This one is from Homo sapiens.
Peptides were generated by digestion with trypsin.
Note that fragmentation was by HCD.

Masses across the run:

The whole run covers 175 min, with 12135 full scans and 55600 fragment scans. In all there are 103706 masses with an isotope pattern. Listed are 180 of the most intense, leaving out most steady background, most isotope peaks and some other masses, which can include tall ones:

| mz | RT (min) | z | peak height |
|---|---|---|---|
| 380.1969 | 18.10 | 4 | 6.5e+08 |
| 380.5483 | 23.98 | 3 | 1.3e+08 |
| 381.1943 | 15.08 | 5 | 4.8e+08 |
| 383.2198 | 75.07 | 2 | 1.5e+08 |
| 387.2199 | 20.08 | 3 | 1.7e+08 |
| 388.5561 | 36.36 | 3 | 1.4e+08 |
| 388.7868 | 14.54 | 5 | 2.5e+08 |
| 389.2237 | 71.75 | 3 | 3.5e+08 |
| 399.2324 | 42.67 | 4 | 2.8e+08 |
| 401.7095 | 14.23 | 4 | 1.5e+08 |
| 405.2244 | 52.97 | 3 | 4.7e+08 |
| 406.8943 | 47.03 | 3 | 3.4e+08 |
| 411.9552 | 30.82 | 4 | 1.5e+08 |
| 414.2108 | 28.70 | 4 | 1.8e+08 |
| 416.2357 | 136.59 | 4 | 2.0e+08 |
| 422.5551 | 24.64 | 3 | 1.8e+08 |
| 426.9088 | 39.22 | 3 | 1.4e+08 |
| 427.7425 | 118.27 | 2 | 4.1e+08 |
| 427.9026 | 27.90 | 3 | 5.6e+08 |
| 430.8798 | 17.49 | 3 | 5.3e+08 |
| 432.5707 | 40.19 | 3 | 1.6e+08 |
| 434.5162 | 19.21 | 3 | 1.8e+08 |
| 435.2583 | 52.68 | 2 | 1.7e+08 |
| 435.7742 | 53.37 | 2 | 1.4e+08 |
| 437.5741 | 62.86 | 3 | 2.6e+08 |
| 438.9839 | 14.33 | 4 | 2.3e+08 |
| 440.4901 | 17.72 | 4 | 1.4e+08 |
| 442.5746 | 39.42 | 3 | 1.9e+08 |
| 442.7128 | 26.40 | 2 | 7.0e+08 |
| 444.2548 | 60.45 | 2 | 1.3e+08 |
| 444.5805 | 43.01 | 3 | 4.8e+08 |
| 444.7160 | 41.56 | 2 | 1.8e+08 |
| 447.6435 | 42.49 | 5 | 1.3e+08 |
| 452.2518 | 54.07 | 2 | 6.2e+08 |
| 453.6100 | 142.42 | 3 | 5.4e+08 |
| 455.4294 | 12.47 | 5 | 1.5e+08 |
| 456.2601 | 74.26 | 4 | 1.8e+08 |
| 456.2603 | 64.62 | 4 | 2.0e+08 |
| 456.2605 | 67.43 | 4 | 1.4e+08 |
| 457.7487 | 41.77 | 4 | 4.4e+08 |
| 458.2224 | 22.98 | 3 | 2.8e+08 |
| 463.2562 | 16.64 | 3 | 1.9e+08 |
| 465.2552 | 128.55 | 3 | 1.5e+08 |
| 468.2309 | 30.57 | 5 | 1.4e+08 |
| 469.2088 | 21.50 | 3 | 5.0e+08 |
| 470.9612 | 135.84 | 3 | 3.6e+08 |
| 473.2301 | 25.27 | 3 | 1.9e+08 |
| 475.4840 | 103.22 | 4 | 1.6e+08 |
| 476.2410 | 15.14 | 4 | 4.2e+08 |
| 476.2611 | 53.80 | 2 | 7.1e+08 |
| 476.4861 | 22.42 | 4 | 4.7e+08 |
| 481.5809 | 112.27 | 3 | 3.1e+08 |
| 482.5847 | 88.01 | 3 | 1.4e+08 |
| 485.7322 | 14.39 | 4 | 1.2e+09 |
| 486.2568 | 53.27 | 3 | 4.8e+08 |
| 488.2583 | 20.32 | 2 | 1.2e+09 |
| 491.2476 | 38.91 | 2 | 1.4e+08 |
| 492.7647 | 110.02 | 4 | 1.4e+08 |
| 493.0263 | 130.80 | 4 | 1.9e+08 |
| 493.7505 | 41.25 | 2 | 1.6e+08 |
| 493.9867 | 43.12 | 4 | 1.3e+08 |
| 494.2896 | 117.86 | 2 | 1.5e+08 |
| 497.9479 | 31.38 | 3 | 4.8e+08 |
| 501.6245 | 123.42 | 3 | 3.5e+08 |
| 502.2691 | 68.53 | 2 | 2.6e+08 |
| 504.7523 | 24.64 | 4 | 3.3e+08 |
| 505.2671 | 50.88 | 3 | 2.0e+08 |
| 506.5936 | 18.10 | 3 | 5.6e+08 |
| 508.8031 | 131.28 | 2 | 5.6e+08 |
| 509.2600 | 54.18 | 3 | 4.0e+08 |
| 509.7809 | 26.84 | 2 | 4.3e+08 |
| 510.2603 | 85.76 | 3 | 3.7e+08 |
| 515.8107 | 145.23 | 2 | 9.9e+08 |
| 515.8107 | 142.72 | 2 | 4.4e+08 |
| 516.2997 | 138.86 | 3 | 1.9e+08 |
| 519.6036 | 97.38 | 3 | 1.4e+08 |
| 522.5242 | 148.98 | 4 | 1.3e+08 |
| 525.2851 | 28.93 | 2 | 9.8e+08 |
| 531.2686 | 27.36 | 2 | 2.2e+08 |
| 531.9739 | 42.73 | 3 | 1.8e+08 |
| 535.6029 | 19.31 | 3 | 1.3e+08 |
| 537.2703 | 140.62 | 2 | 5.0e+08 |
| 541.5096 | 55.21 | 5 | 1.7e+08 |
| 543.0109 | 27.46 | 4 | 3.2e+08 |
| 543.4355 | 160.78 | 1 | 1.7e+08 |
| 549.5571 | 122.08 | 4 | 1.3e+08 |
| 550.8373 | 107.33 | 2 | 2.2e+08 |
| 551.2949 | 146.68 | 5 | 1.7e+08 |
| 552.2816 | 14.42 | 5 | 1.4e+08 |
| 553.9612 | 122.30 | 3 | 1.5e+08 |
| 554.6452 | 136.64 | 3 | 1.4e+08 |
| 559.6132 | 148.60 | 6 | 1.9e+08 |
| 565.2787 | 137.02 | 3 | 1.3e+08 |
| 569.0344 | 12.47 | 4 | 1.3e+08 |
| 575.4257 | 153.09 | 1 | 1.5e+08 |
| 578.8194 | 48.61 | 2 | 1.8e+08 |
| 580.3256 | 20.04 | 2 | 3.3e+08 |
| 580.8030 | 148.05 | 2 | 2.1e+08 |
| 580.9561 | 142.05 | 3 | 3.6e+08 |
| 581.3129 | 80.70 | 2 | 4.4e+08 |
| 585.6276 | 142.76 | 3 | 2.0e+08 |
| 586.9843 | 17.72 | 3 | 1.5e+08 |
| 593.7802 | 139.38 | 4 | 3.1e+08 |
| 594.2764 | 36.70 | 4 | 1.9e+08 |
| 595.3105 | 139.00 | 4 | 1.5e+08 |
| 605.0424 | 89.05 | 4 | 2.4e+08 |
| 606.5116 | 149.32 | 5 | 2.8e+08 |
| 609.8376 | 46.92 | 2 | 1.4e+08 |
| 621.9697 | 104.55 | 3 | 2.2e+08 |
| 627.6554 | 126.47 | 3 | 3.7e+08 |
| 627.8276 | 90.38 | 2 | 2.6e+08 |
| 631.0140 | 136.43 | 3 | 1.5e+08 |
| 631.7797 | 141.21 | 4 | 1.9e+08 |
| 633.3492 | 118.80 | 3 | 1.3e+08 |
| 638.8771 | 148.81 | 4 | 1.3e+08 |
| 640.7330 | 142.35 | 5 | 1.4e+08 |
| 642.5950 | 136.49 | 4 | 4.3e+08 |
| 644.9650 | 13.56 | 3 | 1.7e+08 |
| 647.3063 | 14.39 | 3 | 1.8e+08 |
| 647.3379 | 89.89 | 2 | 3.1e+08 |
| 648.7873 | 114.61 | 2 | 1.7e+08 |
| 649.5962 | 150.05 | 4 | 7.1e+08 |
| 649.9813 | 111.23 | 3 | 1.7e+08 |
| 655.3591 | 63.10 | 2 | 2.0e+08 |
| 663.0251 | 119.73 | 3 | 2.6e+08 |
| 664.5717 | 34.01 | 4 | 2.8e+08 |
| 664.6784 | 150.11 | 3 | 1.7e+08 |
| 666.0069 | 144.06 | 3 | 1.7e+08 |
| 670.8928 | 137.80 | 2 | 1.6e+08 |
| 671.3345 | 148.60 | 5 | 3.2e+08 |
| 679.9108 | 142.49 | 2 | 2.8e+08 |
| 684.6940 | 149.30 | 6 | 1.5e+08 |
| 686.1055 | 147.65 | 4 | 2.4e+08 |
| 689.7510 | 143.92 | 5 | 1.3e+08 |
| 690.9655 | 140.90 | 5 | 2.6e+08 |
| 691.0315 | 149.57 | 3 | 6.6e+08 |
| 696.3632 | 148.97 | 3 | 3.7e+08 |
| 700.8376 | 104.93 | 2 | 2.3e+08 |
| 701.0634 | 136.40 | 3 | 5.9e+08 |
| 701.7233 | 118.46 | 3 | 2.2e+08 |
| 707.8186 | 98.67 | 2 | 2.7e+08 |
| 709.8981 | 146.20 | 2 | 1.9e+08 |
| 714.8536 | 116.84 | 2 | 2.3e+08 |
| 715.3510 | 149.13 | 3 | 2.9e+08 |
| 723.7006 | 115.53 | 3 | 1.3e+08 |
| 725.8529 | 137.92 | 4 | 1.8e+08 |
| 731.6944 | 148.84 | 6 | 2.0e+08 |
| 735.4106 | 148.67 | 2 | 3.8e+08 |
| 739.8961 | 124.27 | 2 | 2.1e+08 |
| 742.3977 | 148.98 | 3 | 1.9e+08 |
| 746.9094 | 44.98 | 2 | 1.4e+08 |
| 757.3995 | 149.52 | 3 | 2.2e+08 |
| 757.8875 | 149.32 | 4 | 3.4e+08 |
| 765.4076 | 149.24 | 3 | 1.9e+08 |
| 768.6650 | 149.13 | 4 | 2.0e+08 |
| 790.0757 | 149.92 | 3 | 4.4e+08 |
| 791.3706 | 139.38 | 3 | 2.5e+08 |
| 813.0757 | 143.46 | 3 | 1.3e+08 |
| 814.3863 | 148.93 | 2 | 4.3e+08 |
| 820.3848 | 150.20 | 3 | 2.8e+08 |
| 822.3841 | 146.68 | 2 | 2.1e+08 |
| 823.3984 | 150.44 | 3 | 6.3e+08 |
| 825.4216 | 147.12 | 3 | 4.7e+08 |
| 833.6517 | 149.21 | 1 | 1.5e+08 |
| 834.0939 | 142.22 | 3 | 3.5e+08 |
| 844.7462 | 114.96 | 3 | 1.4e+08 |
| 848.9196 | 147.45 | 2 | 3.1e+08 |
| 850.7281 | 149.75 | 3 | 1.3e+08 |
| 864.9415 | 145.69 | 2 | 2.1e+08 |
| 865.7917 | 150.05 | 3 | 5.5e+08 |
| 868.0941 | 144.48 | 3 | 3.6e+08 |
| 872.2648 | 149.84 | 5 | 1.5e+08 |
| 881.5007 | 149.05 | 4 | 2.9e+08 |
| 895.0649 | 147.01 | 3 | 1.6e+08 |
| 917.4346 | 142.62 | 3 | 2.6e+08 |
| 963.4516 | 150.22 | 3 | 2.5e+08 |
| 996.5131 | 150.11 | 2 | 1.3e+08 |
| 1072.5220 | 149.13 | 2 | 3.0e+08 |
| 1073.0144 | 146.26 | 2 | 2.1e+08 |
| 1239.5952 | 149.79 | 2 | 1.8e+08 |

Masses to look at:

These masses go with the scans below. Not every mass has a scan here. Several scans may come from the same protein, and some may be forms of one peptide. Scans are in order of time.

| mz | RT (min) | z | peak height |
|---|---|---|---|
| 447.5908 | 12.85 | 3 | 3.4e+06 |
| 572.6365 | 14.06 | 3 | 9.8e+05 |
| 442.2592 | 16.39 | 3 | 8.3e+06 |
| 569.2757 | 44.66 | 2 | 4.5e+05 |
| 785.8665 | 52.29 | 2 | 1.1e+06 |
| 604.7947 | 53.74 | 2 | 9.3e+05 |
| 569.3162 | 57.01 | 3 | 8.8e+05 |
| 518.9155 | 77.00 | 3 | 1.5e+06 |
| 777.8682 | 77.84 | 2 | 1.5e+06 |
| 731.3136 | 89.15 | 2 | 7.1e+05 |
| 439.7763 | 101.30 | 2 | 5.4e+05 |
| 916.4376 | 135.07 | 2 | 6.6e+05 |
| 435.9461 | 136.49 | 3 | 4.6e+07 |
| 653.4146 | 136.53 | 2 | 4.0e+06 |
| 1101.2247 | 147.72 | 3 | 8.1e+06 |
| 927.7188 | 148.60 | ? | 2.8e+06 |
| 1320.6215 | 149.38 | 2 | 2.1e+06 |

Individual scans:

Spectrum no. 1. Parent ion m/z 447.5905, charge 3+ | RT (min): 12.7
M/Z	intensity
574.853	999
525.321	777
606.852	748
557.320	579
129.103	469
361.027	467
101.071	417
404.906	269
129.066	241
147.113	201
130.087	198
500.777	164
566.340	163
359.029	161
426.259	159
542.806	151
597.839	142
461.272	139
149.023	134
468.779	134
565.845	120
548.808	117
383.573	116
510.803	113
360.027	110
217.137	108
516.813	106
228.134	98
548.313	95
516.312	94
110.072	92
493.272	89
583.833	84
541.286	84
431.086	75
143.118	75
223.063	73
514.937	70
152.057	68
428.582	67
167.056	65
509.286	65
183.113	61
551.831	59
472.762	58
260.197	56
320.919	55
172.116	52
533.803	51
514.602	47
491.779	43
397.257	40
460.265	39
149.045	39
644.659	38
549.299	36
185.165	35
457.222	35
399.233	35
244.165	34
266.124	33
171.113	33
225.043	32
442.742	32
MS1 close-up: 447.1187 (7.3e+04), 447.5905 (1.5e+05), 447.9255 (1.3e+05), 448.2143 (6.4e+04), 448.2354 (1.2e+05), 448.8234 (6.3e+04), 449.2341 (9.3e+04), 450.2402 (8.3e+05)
Peaks accounted for: 101.071 -> a2, 110.072 -> H immonium, 129.066 -> b2, 129.103 -> y1-H2O, 130.087 -> y1-NH3, 147.113 -> y1, 228.134 -> b3, 260.197 -> y2, 397.257 -> y3, 404.906 -> y10+++, 426.259 -> precursor-CH4SO+++, 428.582 -> y11+++, 468.779 -> y8-CH4SO++, 472.762 -> b9++, 500.777 -> y8++, 525.321 -> y9-CH4SO++, 541.286 -> b10++, 548.313 -> y9-H2O++, 548.808 -> y9-NH3++, 557.320 -> y9++, 574.853 -> y10-CH4SO++, 606.852 -> y10++
Best match: GAVLM[Oxidation]RGSRHLK (prob. 0.99)

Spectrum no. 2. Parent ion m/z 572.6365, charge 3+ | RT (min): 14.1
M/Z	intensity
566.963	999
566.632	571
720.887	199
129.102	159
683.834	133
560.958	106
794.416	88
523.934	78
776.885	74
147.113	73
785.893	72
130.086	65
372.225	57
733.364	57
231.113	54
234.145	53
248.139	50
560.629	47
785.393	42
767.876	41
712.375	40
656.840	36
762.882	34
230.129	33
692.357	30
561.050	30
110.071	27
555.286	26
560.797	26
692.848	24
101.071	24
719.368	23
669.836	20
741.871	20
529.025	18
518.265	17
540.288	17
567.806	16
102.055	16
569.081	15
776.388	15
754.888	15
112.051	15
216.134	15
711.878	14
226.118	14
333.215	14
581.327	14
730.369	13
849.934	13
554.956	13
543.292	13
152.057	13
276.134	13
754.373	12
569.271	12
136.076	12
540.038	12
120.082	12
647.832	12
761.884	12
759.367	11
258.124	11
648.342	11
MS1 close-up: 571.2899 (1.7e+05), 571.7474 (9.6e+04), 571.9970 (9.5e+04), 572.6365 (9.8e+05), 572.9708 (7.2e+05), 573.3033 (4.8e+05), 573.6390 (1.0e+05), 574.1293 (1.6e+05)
Peaks accounted for: 101.071 -> a1, 102.055 -> E immonium, 110.071 -> H immonium, 120.082 -> F immonium, 129.102 -> y1-H2O, 130.086 -> y1-NH3, 147.113 -> y1, 216.134 -> y2-H2O, 234.145 -> y2, 248.139 -> a2, 258.124 -> b2-H2O, 276.134 -> b2, 333.215 -> y3, 543.292 -> y9++, 566.632 -> precursor-H2O+++, 566.963 -> precursor-NH3+++, 648.342 -> y11-NH3++, 683.834 -> b12-NH3++, 692.357 -> b12++, 711.878 -> y13-H2O++, 712.375 -> y13-NH3++, 720.887 -> y13++, 733.364 -> b13-NH3++, 741.871 -> b13++, 776.388 -> b14-H2O++, 776.885 -> b14-NH3++, 785.393 -> b14++, 785.893 -> y14-NH3++, 794.416 -> y14++
Best match: QFGAQVHRRSSEVSK (prob. 0.90)

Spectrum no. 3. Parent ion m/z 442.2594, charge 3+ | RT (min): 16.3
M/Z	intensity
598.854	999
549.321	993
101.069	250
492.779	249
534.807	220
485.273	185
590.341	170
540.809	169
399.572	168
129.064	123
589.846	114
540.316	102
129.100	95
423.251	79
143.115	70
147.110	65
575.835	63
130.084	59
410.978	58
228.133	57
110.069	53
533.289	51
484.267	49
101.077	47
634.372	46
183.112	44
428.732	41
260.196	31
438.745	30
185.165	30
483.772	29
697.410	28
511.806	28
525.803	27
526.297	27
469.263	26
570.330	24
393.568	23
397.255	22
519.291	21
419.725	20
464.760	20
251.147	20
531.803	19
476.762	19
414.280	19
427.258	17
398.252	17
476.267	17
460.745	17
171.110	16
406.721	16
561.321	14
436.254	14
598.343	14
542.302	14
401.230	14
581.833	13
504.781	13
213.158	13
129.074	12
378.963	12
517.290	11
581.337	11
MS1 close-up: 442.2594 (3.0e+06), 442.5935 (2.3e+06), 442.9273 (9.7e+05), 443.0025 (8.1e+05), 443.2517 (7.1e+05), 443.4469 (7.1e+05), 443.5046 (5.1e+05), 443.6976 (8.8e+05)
Compared with scan 1, this peptide measures about 15.99 Da lighter. Shared peaks include that scan's b2, b3, y1, y2 and y3. Moved by the same mass, divided by the ion's charge: that scan's b9++ to 464.760, b10++ to 533.289, y8++ to 492.779, y9++ to 549.321, y10++ to 598.854.
Peaks accounted for: 101.069 -> a2, 110.069 -> H immonium, 129.064 -> b2, 130.084 -> y1-NH3, 147.110 -> y1, 185.165 -> internal-VL-CO, 213.158 -> internal-VL, 228.133 -> b3, 251.147 -> internal-HL, 260.196 -> y2, 397.255 -> y3, 399.572 -> y10+++, 401.230 -> internal-LMR, 423.251 -> y11+++, 427.258 -> y7++, 436.254 -> precursor-H2O+++, 464.760 -> b9++, 483.772 -> y8-H2O++, 484.267 -> y8-NH3++, 492.779 -> y8++, 533.289 -> b10++, 540.316 -> y9-H2O++, 540.809 -> y9-NH3++, 549.321 -> y9++, 589.846 -> y10-H2O++, 590.341 -> y10-NH3++, 598.854 -> y10++, 634.372 -> y11++, 697.410 -> y6
Best match: GAVLMRGSRHLK (prob. 0.99)

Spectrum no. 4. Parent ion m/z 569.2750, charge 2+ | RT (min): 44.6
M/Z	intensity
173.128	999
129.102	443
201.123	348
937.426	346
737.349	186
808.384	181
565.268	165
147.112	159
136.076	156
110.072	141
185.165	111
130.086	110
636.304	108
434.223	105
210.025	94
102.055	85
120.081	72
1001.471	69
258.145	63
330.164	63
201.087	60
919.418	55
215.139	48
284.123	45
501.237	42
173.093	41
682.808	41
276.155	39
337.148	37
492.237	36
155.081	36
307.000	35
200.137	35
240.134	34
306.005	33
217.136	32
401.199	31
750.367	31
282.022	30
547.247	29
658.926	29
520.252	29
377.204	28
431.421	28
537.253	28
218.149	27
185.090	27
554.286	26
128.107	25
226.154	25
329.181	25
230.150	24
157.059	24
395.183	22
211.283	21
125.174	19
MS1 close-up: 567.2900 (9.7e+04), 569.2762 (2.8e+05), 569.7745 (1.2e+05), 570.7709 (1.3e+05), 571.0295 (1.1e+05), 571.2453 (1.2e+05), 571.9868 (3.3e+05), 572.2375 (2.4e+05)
Peaks accounted for: 102.055 -> E immonium, 129.102 -> y1-H2O, 130.086 -> y1-NH3, 147.112 -> y1, 155.081 -> internal-AT-H2O, 173.093 -> internal-AT, 173.128 -> a2, 201.087 -> internal-EA, 201.123 -> b2, 258.145 -> y2-H2O, 276.155 -> y2, 330.164 -> b3, 377.204 -> y3, 401.199 -> b4, 434.223 -> y4, 547.247 -> y5-H2O, 565.268 -> y5, 636.304 -> y6, 737.349 -> y7, 808.384 -> y8, 919.418 -> y9-H2O, 937.426 -> y9
Best match: SLEATAMGTEK (prob. 0.99)

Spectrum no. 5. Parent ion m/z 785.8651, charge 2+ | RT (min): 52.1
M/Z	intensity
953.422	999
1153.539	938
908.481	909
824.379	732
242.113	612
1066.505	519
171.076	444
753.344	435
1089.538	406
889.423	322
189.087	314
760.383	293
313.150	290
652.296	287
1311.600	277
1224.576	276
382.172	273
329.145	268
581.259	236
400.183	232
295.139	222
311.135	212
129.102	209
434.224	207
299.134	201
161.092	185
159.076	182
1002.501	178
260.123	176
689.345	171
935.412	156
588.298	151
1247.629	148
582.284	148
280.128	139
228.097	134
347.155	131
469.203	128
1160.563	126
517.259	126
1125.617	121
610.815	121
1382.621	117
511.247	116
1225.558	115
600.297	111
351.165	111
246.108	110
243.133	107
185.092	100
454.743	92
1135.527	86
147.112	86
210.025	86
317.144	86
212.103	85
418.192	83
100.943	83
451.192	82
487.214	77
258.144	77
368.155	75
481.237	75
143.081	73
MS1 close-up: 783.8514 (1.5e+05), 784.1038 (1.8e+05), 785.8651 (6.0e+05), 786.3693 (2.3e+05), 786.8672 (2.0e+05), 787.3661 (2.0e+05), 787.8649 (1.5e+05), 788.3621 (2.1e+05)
Peaks accounted for: 129.102 -> y1-H2O, 147.112 -> y1, 159.076 -> internal-SA, 161.092 -> a2, 171.076 -> b2-H2O, 189.087 -> b2, 228.097 -> internal-SAS-H2O, 242.113 -> b3-H2O, 243.133 -> internal-LE, 246.108 -> internal-SAS, 258.144 -> y2-H2O, 260.123 -> b3, 317.144 -> internal-SASA, 329.145 -> b4-H2O, 347.155 -> b4, 400.183 -> b5-H2O, 418.192 -> b5, 434.224 -> y4, 487.214 -> b6-H2O, 517.259 -> y5-CH4SO, 581.259 -> y5, 588.298 -> y6-CH4SO, 600.297 -> b7-H2O, 652.296 -> y6, 689.345 -> y7-CH4SO, 753.344 -> y7, 760.383 -> y8-CH4SO, 824.379 -> y8, 889.423 -> y9-CH4SO, 935.412 -> y9-H2O, 953.422 -> y9, 1002.501 -> y10-CH4SO, 1066.505 -> y10, 1089.538 -> y11-CH4SO, 1135.527 -> y11-H2O, 1153.539 -> y11, 1224.576 -> y12, 1311.600 -> y13
Best match: TSASASLEATAM[Oxidation]GTEK (prob. 0.99)

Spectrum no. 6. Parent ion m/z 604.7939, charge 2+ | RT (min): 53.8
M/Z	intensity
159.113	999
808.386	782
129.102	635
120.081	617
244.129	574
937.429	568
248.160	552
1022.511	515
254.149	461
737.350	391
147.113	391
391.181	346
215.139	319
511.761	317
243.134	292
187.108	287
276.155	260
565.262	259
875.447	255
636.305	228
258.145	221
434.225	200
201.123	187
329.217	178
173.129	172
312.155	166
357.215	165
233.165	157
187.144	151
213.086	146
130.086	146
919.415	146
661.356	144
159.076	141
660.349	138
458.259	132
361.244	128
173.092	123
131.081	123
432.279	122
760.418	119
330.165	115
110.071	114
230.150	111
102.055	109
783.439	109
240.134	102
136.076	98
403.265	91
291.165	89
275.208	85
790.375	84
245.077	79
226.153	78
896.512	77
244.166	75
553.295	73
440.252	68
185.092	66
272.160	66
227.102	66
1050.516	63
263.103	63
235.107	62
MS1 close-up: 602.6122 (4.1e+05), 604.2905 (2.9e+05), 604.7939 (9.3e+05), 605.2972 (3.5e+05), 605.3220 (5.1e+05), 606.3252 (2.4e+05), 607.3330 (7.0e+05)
Compared with scan 4, this peptide measures about 71.04 Da heavier. Shared peaks include scan 4's y1, y2, y4, y5, y6, y7, y8 and y9. Shifted by that mass: scan 4's b2 to 272.160 (b3 here).
Peaks accounted for: 102.055 -> E immonium, 129.102 -> y1-H2O, 130.086 -> y1-NH3, 131.081 -> a2, 147.113 -> y1, 159.076 -> b2, 244.129 -> internal-ATA, 244.166 -> a3, 254.149 -> b3-H2O, 258.145 -> y2-H2O, 272.160 -> b3, 276.155 -> y2, 312.155 -> internal-SLE-H2O, 330.165 -> internal-SLE, 434.225 -> y4, 565.262 -> y5, 636.305 -> y6, 737.350 -> y7, 790.375 -> y8-H2O, 808.386 -> y8, 919.415 -> y9-H2O, 937.429 -> y9, 1050.516 -> y10
Best match: ASLEATAMGTEK (prob. 0.99)

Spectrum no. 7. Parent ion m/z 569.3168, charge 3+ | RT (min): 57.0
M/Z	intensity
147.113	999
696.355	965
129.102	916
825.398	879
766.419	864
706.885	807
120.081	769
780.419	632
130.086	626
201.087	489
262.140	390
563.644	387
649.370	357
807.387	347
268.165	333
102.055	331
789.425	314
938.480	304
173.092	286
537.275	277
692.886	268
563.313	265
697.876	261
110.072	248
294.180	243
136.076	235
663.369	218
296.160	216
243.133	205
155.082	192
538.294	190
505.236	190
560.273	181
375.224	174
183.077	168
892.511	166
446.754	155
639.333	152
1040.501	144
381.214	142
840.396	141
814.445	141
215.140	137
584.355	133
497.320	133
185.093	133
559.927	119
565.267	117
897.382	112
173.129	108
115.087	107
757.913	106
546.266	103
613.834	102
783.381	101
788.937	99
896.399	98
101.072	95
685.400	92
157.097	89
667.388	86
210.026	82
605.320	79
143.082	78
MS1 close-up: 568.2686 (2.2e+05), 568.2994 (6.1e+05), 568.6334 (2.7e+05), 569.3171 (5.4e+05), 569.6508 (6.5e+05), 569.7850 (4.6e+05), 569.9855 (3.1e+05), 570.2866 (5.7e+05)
Peaks accounted for: 101.072 -> Q immonium, 102.055 -> E immonium, 120.081 -> F immonium, 129.102 -> y1-H2O, 130.086 -> y1-NH3, 147.113 -> y1, 157.097 -> internal-GV, 294.180 -> y2, 381.214 -> y3, 446.754 -> y8++, 497.320 -> b5, 563.313 -> precursor-H2O+++, 563.644 -> precursor-NH3+++, 584.355 -> b6, 605.320 -> y11++, 613.834 -> b12++, 663.369 -> b13++, 667.388 -> b7-H2O, 685.400 -> b7, 697.876 -> b14-H2O++, 706.885 -> b14++, 766.419 -> y15-H2O++, 780.419 -> b15++, 814.445 -> b8
Best match: RLGVASTEAQRGVSFK (prob. 0.99)
Likely interfering peptide: EAIEGTYIDK/2 at m/z 569.78, with 201.087 -> b2, 262.140 -> y2, 375.224 -> y3, 639.333 -> y5, 696.355 -> y6, 825.398 -> y7, 938.480 -> y8

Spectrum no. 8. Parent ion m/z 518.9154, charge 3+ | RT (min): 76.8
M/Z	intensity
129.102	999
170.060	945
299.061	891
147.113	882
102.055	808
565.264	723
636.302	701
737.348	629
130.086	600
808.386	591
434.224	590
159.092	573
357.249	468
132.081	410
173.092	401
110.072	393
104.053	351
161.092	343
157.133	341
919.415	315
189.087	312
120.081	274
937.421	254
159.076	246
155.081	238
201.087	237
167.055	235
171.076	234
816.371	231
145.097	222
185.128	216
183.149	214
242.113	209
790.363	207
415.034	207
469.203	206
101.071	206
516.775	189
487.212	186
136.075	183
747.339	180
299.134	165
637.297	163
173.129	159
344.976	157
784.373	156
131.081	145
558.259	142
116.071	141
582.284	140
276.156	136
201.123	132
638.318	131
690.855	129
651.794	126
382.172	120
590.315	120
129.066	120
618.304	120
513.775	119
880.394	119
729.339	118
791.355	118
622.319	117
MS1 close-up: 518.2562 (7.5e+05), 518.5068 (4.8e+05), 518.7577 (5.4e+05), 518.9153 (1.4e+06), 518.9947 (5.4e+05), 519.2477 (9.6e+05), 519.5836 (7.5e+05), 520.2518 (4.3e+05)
Compared with scan 5, this peptide measures about 15.99 Da lighter. The peaks in common include that scan's b2, y1 and y4. Moved by the same mass: that scan's y5 to 565.264, y6 to 636.302, y7 to 737.348, y8 to 808.386, y9 to 937.421.
Peaks accounted for: 102.055 -> E immonium, 104.053 -> M immonium, 129.102 -> y1-H2O, 130.086 -> y1-NH3, 147.113 -> y1, 161.092 -> a2, 171.076 -> b2-H2O, 189.087 -> b2, 242.113 -> b3-H2O, 276.156 -> y2, 434.224 -> y4, 487.212 -> b6-H2O, 565.264 -> y5, 590.315 -> a7, 618.304 -> b7, 636.302 -> y6, 729.339 -> b8-H2O, 737.348 -> y7, 791.355 -> y8-NH3, 808.386 -> y8, 919.415 -> y9-H2O, 937.421 -> y9
Best match: TSASASLEATAMGTEK (prob. 0.99)

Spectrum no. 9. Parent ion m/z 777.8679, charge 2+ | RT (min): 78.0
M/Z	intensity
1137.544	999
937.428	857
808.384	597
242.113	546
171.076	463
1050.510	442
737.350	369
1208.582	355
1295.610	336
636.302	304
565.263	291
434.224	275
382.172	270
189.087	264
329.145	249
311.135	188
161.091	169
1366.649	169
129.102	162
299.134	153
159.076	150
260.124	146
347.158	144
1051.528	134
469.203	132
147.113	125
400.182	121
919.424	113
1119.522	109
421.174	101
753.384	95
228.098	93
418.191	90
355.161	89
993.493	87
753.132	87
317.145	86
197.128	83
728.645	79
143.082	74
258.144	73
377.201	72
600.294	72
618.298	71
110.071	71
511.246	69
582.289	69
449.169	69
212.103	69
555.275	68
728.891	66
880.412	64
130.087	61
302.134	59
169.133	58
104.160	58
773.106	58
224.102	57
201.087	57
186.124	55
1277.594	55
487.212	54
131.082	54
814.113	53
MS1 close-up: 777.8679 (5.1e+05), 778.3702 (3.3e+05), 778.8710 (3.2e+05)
Same neutral mass as scan 8, in a different charge state. The peaks in common include that scan's b2, y1, y4, y5, y6, y7, y8 and y9.
Peaks accounted for: 129.102 -> y1-H2O, 130.087 -> y1-NH3, 131.082 -> internal-SA-CO, 147.113 -> y1, 159.076 -> internal-SA, 161.091 -> a2, 171.076 -> b2-H2O, 189.087 -> b2, 201.087 -> internal-EA, 242.113 -> b3-H2O, 258.144 -> y2-H2O, 260.124 -> b3, 302.134 -> internal-EAT, 317.145 -> internal-SASA, 329.145 -> b4-H2O, 347.158 -> b4, 377.201 -> y3, 400.182 -> b5-H2O, 418.191 -> b5, 434.224 -> y4, 487.212 -> b6-H2O, 565.263 -> y5, 600.294 -> b7-H2O, 636.302 -> y6, 737.350 -> y7, 808.384 -> y8, 937.428 -> y9, 1050.510 -> y10, 1119.522 -> y11-H2O, 1137.544 -> y11, 1208.582 -> y12, 1277.594 -> y13-H2O, 1295.610 -> y13, 1366.649 -> y14
Best match: TSASASLEATAMGTEK (prob. 0.99)

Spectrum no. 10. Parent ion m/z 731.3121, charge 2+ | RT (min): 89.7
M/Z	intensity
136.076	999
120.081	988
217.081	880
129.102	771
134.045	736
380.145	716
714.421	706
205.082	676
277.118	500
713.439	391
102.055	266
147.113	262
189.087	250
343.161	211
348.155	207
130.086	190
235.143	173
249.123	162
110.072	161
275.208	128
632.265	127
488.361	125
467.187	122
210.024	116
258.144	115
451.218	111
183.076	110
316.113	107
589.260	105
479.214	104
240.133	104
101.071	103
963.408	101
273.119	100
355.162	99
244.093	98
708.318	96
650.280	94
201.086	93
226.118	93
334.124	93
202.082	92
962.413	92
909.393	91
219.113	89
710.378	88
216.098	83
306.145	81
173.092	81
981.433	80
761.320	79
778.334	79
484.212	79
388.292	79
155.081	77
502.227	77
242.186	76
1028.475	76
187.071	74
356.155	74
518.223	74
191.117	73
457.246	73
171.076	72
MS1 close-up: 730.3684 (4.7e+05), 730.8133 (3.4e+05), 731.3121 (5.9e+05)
Peaks accounted for: 102.055 -> E immonium, 120.081 -> F immonium, 134.045 -> y1, 136.076 -> Y immonium, 155.081 -> internal-AT-H2O, 173.092 -> internal-AT, 183.076 -> internal-EA-H2O, 187.071 -> y2-H2O, 189.087 -> a2, 191.117 -> internal-AF-CO, 201.086 -> internal-EA, 202.082 -> internal-NS, 205.082 -> y2, 216.098 -> internal-TN, 217.081 -> b2, 219.113 -> internal-AF, 249.123 -> internal-FE-CO, 273.119 -> internal-NSA, 277.118 -> internal-FE, 306.145 -> internal-SAF, 316.113 -> y3-H2O, 334.124 -> y3, 348.155 -> internal-AFE, 380.145 -> b3, 451.218 -> a4, 479.214 -> b4, 518.223 -> b5-H2O, 589.260 -> b6-H2O, 708.318 -> b7, 909.393 -> b9, 962.413 -> b10-H2O, 963.408 -> b10-NH3
Best match: SEYVGATNSAFEAD via the M+1 peak (prob. 0.99)

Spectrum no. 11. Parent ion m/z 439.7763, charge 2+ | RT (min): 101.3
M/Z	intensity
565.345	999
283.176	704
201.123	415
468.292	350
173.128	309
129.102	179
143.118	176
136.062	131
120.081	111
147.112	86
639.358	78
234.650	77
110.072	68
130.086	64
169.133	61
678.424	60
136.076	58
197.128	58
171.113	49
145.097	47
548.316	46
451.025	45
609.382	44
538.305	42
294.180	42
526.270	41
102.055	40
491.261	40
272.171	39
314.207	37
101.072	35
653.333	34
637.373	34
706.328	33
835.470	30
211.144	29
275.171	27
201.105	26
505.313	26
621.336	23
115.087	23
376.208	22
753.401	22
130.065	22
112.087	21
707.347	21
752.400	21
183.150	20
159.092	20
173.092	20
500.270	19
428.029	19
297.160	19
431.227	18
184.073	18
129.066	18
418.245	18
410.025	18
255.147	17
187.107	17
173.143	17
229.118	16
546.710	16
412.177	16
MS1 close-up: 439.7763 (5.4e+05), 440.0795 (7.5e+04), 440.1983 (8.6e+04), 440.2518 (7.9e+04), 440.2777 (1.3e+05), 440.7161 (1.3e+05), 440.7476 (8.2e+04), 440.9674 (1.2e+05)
Peaks accounted for: 112.087 -> R-NH3 immonium, 169.133 -> internal-PV-CO, 173.128 -> a2, 183.150 -> internal-IP-CO, 197.128 -> internal-PV, 201.123 -> b2, 211.144 -> internal-IP, 234.650 -> y4++, 255.147 -> y2-NH3, 272.171 -> y2, 283.176 -> y5++, 294.180 -> internal-PPV, 314.207 -> b3, 468.292 -> y4, 548.316 -> y5-NH3, 565.345 -> y5, 678.424 -> y6
Best match: SLIPPVPR (prob. 0.90)

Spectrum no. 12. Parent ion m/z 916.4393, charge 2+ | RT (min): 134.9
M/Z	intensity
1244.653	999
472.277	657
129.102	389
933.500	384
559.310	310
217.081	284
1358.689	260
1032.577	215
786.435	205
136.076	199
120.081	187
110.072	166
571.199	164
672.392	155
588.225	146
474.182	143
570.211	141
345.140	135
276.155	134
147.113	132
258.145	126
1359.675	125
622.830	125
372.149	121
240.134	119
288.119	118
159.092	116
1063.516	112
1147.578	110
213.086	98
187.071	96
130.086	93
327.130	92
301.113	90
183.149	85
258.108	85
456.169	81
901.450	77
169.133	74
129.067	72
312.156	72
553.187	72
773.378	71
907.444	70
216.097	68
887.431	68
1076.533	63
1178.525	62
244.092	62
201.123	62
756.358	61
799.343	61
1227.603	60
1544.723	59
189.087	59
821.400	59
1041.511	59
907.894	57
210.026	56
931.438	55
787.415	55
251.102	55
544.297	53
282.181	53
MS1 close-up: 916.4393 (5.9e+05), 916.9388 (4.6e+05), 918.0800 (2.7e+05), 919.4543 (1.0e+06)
Peaks accounted for: 120.081 -> F immonium, 129.067 -> internal-AG, 129.102 -> y1-H2O, 130.086 -> y1-NH3, 147.113 -> y1, 187.071 -> internal-DA, 189.087 -> a2, 201.123 -> internal-LS, 213.086 -> internal-PD, 216.097 -> internal-EN-CO, 217.081 -> b2, 244.092 -> internal-EN, 258.108 -> internal-AGE, 258.145 -> y2-H2O, 276.155 -> y2, 288.119 -> b3, 301.113 -> internal-GEN, 312.156 -> internal-PDV, 327.130 -> b4-H2O, 345.140 -> b4, 372.149 -> internal-AGEN, 456.169 -> b5-H2O, 472.277 -> y4, 474.182 -> b5, 559.310 -> y5, 570.211 -> b6-H2O, 571.199 -> b6-NH3, 588.225 -> b6, 622.830 -> y11++, 672.392 -> y6, 786.435 -> y7, 933.500 -> y8, 1032.577 -> y9, 1244.653 -> y11, 1358.689 -> y12
Best match: TDAGENPDVFNLSPVEK (prob. 0.99)

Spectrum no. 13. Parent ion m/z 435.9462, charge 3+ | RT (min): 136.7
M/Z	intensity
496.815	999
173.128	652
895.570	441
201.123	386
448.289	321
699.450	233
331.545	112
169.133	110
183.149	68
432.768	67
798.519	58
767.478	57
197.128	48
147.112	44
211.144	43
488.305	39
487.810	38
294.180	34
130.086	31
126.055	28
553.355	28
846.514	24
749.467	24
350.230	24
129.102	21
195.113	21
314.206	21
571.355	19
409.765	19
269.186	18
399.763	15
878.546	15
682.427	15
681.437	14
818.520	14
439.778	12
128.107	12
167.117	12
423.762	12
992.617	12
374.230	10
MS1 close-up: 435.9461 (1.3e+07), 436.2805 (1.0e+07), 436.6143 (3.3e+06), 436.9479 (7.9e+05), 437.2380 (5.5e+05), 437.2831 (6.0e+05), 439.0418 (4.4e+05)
Compared with scan 11, this peptide measures about 427.28 Da heavier. Shared peaks include that scan's b2 and b3. Moved by the same mass, divided by the ion's charge: scan 11's y2 to 699.450 (y6 here), y4 to 895.570 (y8 here), y4++ to 448.289 (y8++ here), y5 to 992.617 (y9 here), y5++ to 496.815 (y9++ here).
Peaks accounted for: 129.102 -> y1-H2O, 130.086 -> y1-NH3, 147.112 -> y1, 167.117 -> internal-PP-CO, 169.133 -> internal-PV-CO, 173.128 -> a2, 183.149 -> internal-IP-CO, 195.113 -> internal-PP, 197.128 -> internal-PV, 201.123 -> b2, 211.144 -> internal-IP, 294.180 -> internal-PPV, 314.206 -> b3, 331.545 -> y9+++, 350.230 -> y6++, 399.763 -> y7++, 439.778 -> y8-NH3++, 448.289 -> y8++, 487.810 -> y9-H2O++, 488.305 -> y9-NH3++, 496.815 -> y9++, 553.355 -> y10++, 571.355 -> b11-H2O++, 681.437 -> y6-H2O, 682.427 -> y6-NH3, 699.450 -> y6, 798.519 -> y7, 878.546 -> y8-NH3, 895.570 -> y8, 992.617 -> y9
Best match: SLIPPVPRISVK (prob. 0.99)

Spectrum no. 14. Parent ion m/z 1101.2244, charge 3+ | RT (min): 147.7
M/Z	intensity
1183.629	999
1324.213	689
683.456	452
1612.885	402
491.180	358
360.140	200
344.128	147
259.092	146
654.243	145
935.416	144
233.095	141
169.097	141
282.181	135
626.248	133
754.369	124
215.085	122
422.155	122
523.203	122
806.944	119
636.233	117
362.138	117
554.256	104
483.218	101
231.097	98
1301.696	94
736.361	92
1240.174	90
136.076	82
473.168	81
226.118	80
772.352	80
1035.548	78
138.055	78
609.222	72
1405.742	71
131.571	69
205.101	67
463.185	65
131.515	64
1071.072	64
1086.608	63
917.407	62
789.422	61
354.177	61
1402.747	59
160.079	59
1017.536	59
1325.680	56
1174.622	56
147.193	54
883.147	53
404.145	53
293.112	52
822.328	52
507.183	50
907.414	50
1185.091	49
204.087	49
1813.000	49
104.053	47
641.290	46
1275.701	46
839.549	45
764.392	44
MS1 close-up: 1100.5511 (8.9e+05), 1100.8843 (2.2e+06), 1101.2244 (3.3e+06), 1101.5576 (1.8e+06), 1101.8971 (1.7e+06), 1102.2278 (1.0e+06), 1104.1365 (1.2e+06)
Peaks accounted for: 104.053 -> M immonium, 136.076 -> Y immonium, 169.097 -> internal-PA, 205.101 -> a2, 215.085 -> b2-H2O, 226.118 -> internal-PQ, 231.097 -> internal-TE, 233.095 -> b2, 259.092 -> internal-EE, 282.181 -> internal-PAL, 293.112 -> internal-EY, 344.128 -> b3-H2O, 354.177 -> internal-PQGA, 360.140 -> internal-TEE, 362.138 -> b3, 404.145 -> internal-EEY-H2O, 422.155 -> internal-EEY, 463.185 -> a4, 473.168 -> b4-H2O, 483.218 -> internal-PQGAE, 491.180 -> b4, 523.203 -> internal-TEEY, 554.256 -> internal-PQGAEA, 626.248 -> a5, 636.233 -> b5-H2O, 654.243 -> b5, 683.456 -> y6, 806.944 -> y16++, 822.328 -> b7, 839.549 -> y8, 917.407 -> b8-H2O, 935.416 -> b8, 1071.072 -> y22++, 1086.608 -> y10, 1174.622 -> y24-H2O++, 1183.629 -> y24++, 1240.174 -> y25++, 1301.696 -> y13, 1324.213 -> y27++, 1402.747 -> y14, 1405.742 -> y28++, 1612.885 -> y16, 1813.000 -> y18
Best match: MTEEYPALPQGAEASLPLTGSASC[Carbamidomethyl]GVPGILRK via the M+1 peak (prob. 0.90)

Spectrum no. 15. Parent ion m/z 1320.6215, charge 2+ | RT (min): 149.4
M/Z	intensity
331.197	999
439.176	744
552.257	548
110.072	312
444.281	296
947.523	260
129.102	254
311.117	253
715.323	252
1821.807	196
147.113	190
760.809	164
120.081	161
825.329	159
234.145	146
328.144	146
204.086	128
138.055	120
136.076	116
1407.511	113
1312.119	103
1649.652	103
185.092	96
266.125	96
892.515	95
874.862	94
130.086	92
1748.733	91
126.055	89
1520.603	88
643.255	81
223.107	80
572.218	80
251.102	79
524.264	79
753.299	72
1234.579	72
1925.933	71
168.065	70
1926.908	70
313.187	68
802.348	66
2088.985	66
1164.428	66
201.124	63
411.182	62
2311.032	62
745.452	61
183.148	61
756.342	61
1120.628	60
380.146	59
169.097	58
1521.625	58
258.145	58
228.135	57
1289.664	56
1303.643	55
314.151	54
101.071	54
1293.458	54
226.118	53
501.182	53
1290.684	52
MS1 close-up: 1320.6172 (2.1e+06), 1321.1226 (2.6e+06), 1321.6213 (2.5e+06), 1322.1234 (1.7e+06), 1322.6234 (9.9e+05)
Peaks accounted for: 101.071 -> Q immonium, 110.072 -> H immonium, 120.081 -> F immonium, 129.102 -> y1-H2O, 130.086 -> y1-NH3, 136.076 -> Y immonium, 147.113 -> y1, 185.092 -> internal-PS, 201.124 -> internal-TV, 223.107 -> internal-YS-CO, 228.135 -> internal-NI, 234.145 -> y2, 251.102 -> internal-YS, 266.125 -> internal-HQ, 311.117 -> b2, 313.187 -> y3-H2O, 331.197 -> y3, 411.182 -> a3, 439.176 -> b3, 444.281 -> y4, 524.264 -> a4, 552.257 -> b4, 715.323 -> b5, 745.452 -> y7, 760.809 -> b12++, 802.348 -> b6, 825.329 -> b13++, 874.862 -> b14++, 892.515 -> y8, 1120.628 -> y10, 1164.428 -> b9, 1312.119 -> precursor-NH3++, 1407.511 -> b11, 1520.603 -> b12, 1649.652 -> b13, 1748.733 -> b14, 1925.933 -> y17, 2088.985 -> y18
Best match: [Acetyl]-MHQIYSC[Carbamidomethyl]SDENIEVFTTVIPSK (prob. 0.99)

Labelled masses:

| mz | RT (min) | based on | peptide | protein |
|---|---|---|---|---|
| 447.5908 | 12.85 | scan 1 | GAVLM[Oxidation]RGSRHLK | VXN |
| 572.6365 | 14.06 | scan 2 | QFGAQVHRRSSEVSK | CMAS |
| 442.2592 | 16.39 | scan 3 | GAVLMRGSRHLK | VXN |
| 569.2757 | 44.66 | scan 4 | SLEATAMGTEK | VXN |
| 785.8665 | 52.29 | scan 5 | TSASASLEATAM[Oxidation]GTEK | VXN |
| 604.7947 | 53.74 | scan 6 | ASLEATAMGTEK | VXN |
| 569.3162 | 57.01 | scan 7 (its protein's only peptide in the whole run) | RLGVASTEAQRGVSFK | SPRYD4 (rests on one peptide) |
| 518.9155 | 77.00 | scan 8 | TSASASLEATAMGTEK | VXN |
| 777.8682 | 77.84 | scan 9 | TSASASLEATAMGTEK | VXN |
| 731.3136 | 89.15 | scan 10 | SEYVGATNSAFEAD via the M+1 peak | VXN |
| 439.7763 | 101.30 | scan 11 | SLIPPVPR | VXN |
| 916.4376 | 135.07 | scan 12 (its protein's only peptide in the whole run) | TDAGENPDVFNLSPVEK | PITPNM2 (rests on one peptide) |
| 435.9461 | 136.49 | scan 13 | SLIPPVPRISVK | VXN |
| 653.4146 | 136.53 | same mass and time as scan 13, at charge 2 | SLIPPVPRISVK | VXN |
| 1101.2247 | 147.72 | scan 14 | MTEEYPALPQGAEASLPLTGSASC[Carbamidomethyl]GVPGILRK via the M+1 peak | VXN |
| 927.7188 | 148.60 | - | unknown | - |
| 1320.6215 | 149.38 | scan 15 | [Acetyl]-MHQIYSC[Carbamidomethyl]SDENIEVFTTVIPSK | VXN |

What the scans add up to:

- Scans 1, 3, 4, 5, 6, 8, 9, 10, 11, 13, 14 and 15: 9 peptides of Vexin (VXN, Q8TAG6). These scans cover residues 2-23, 113-152, 154-185 and 194-207 of its 207 residues.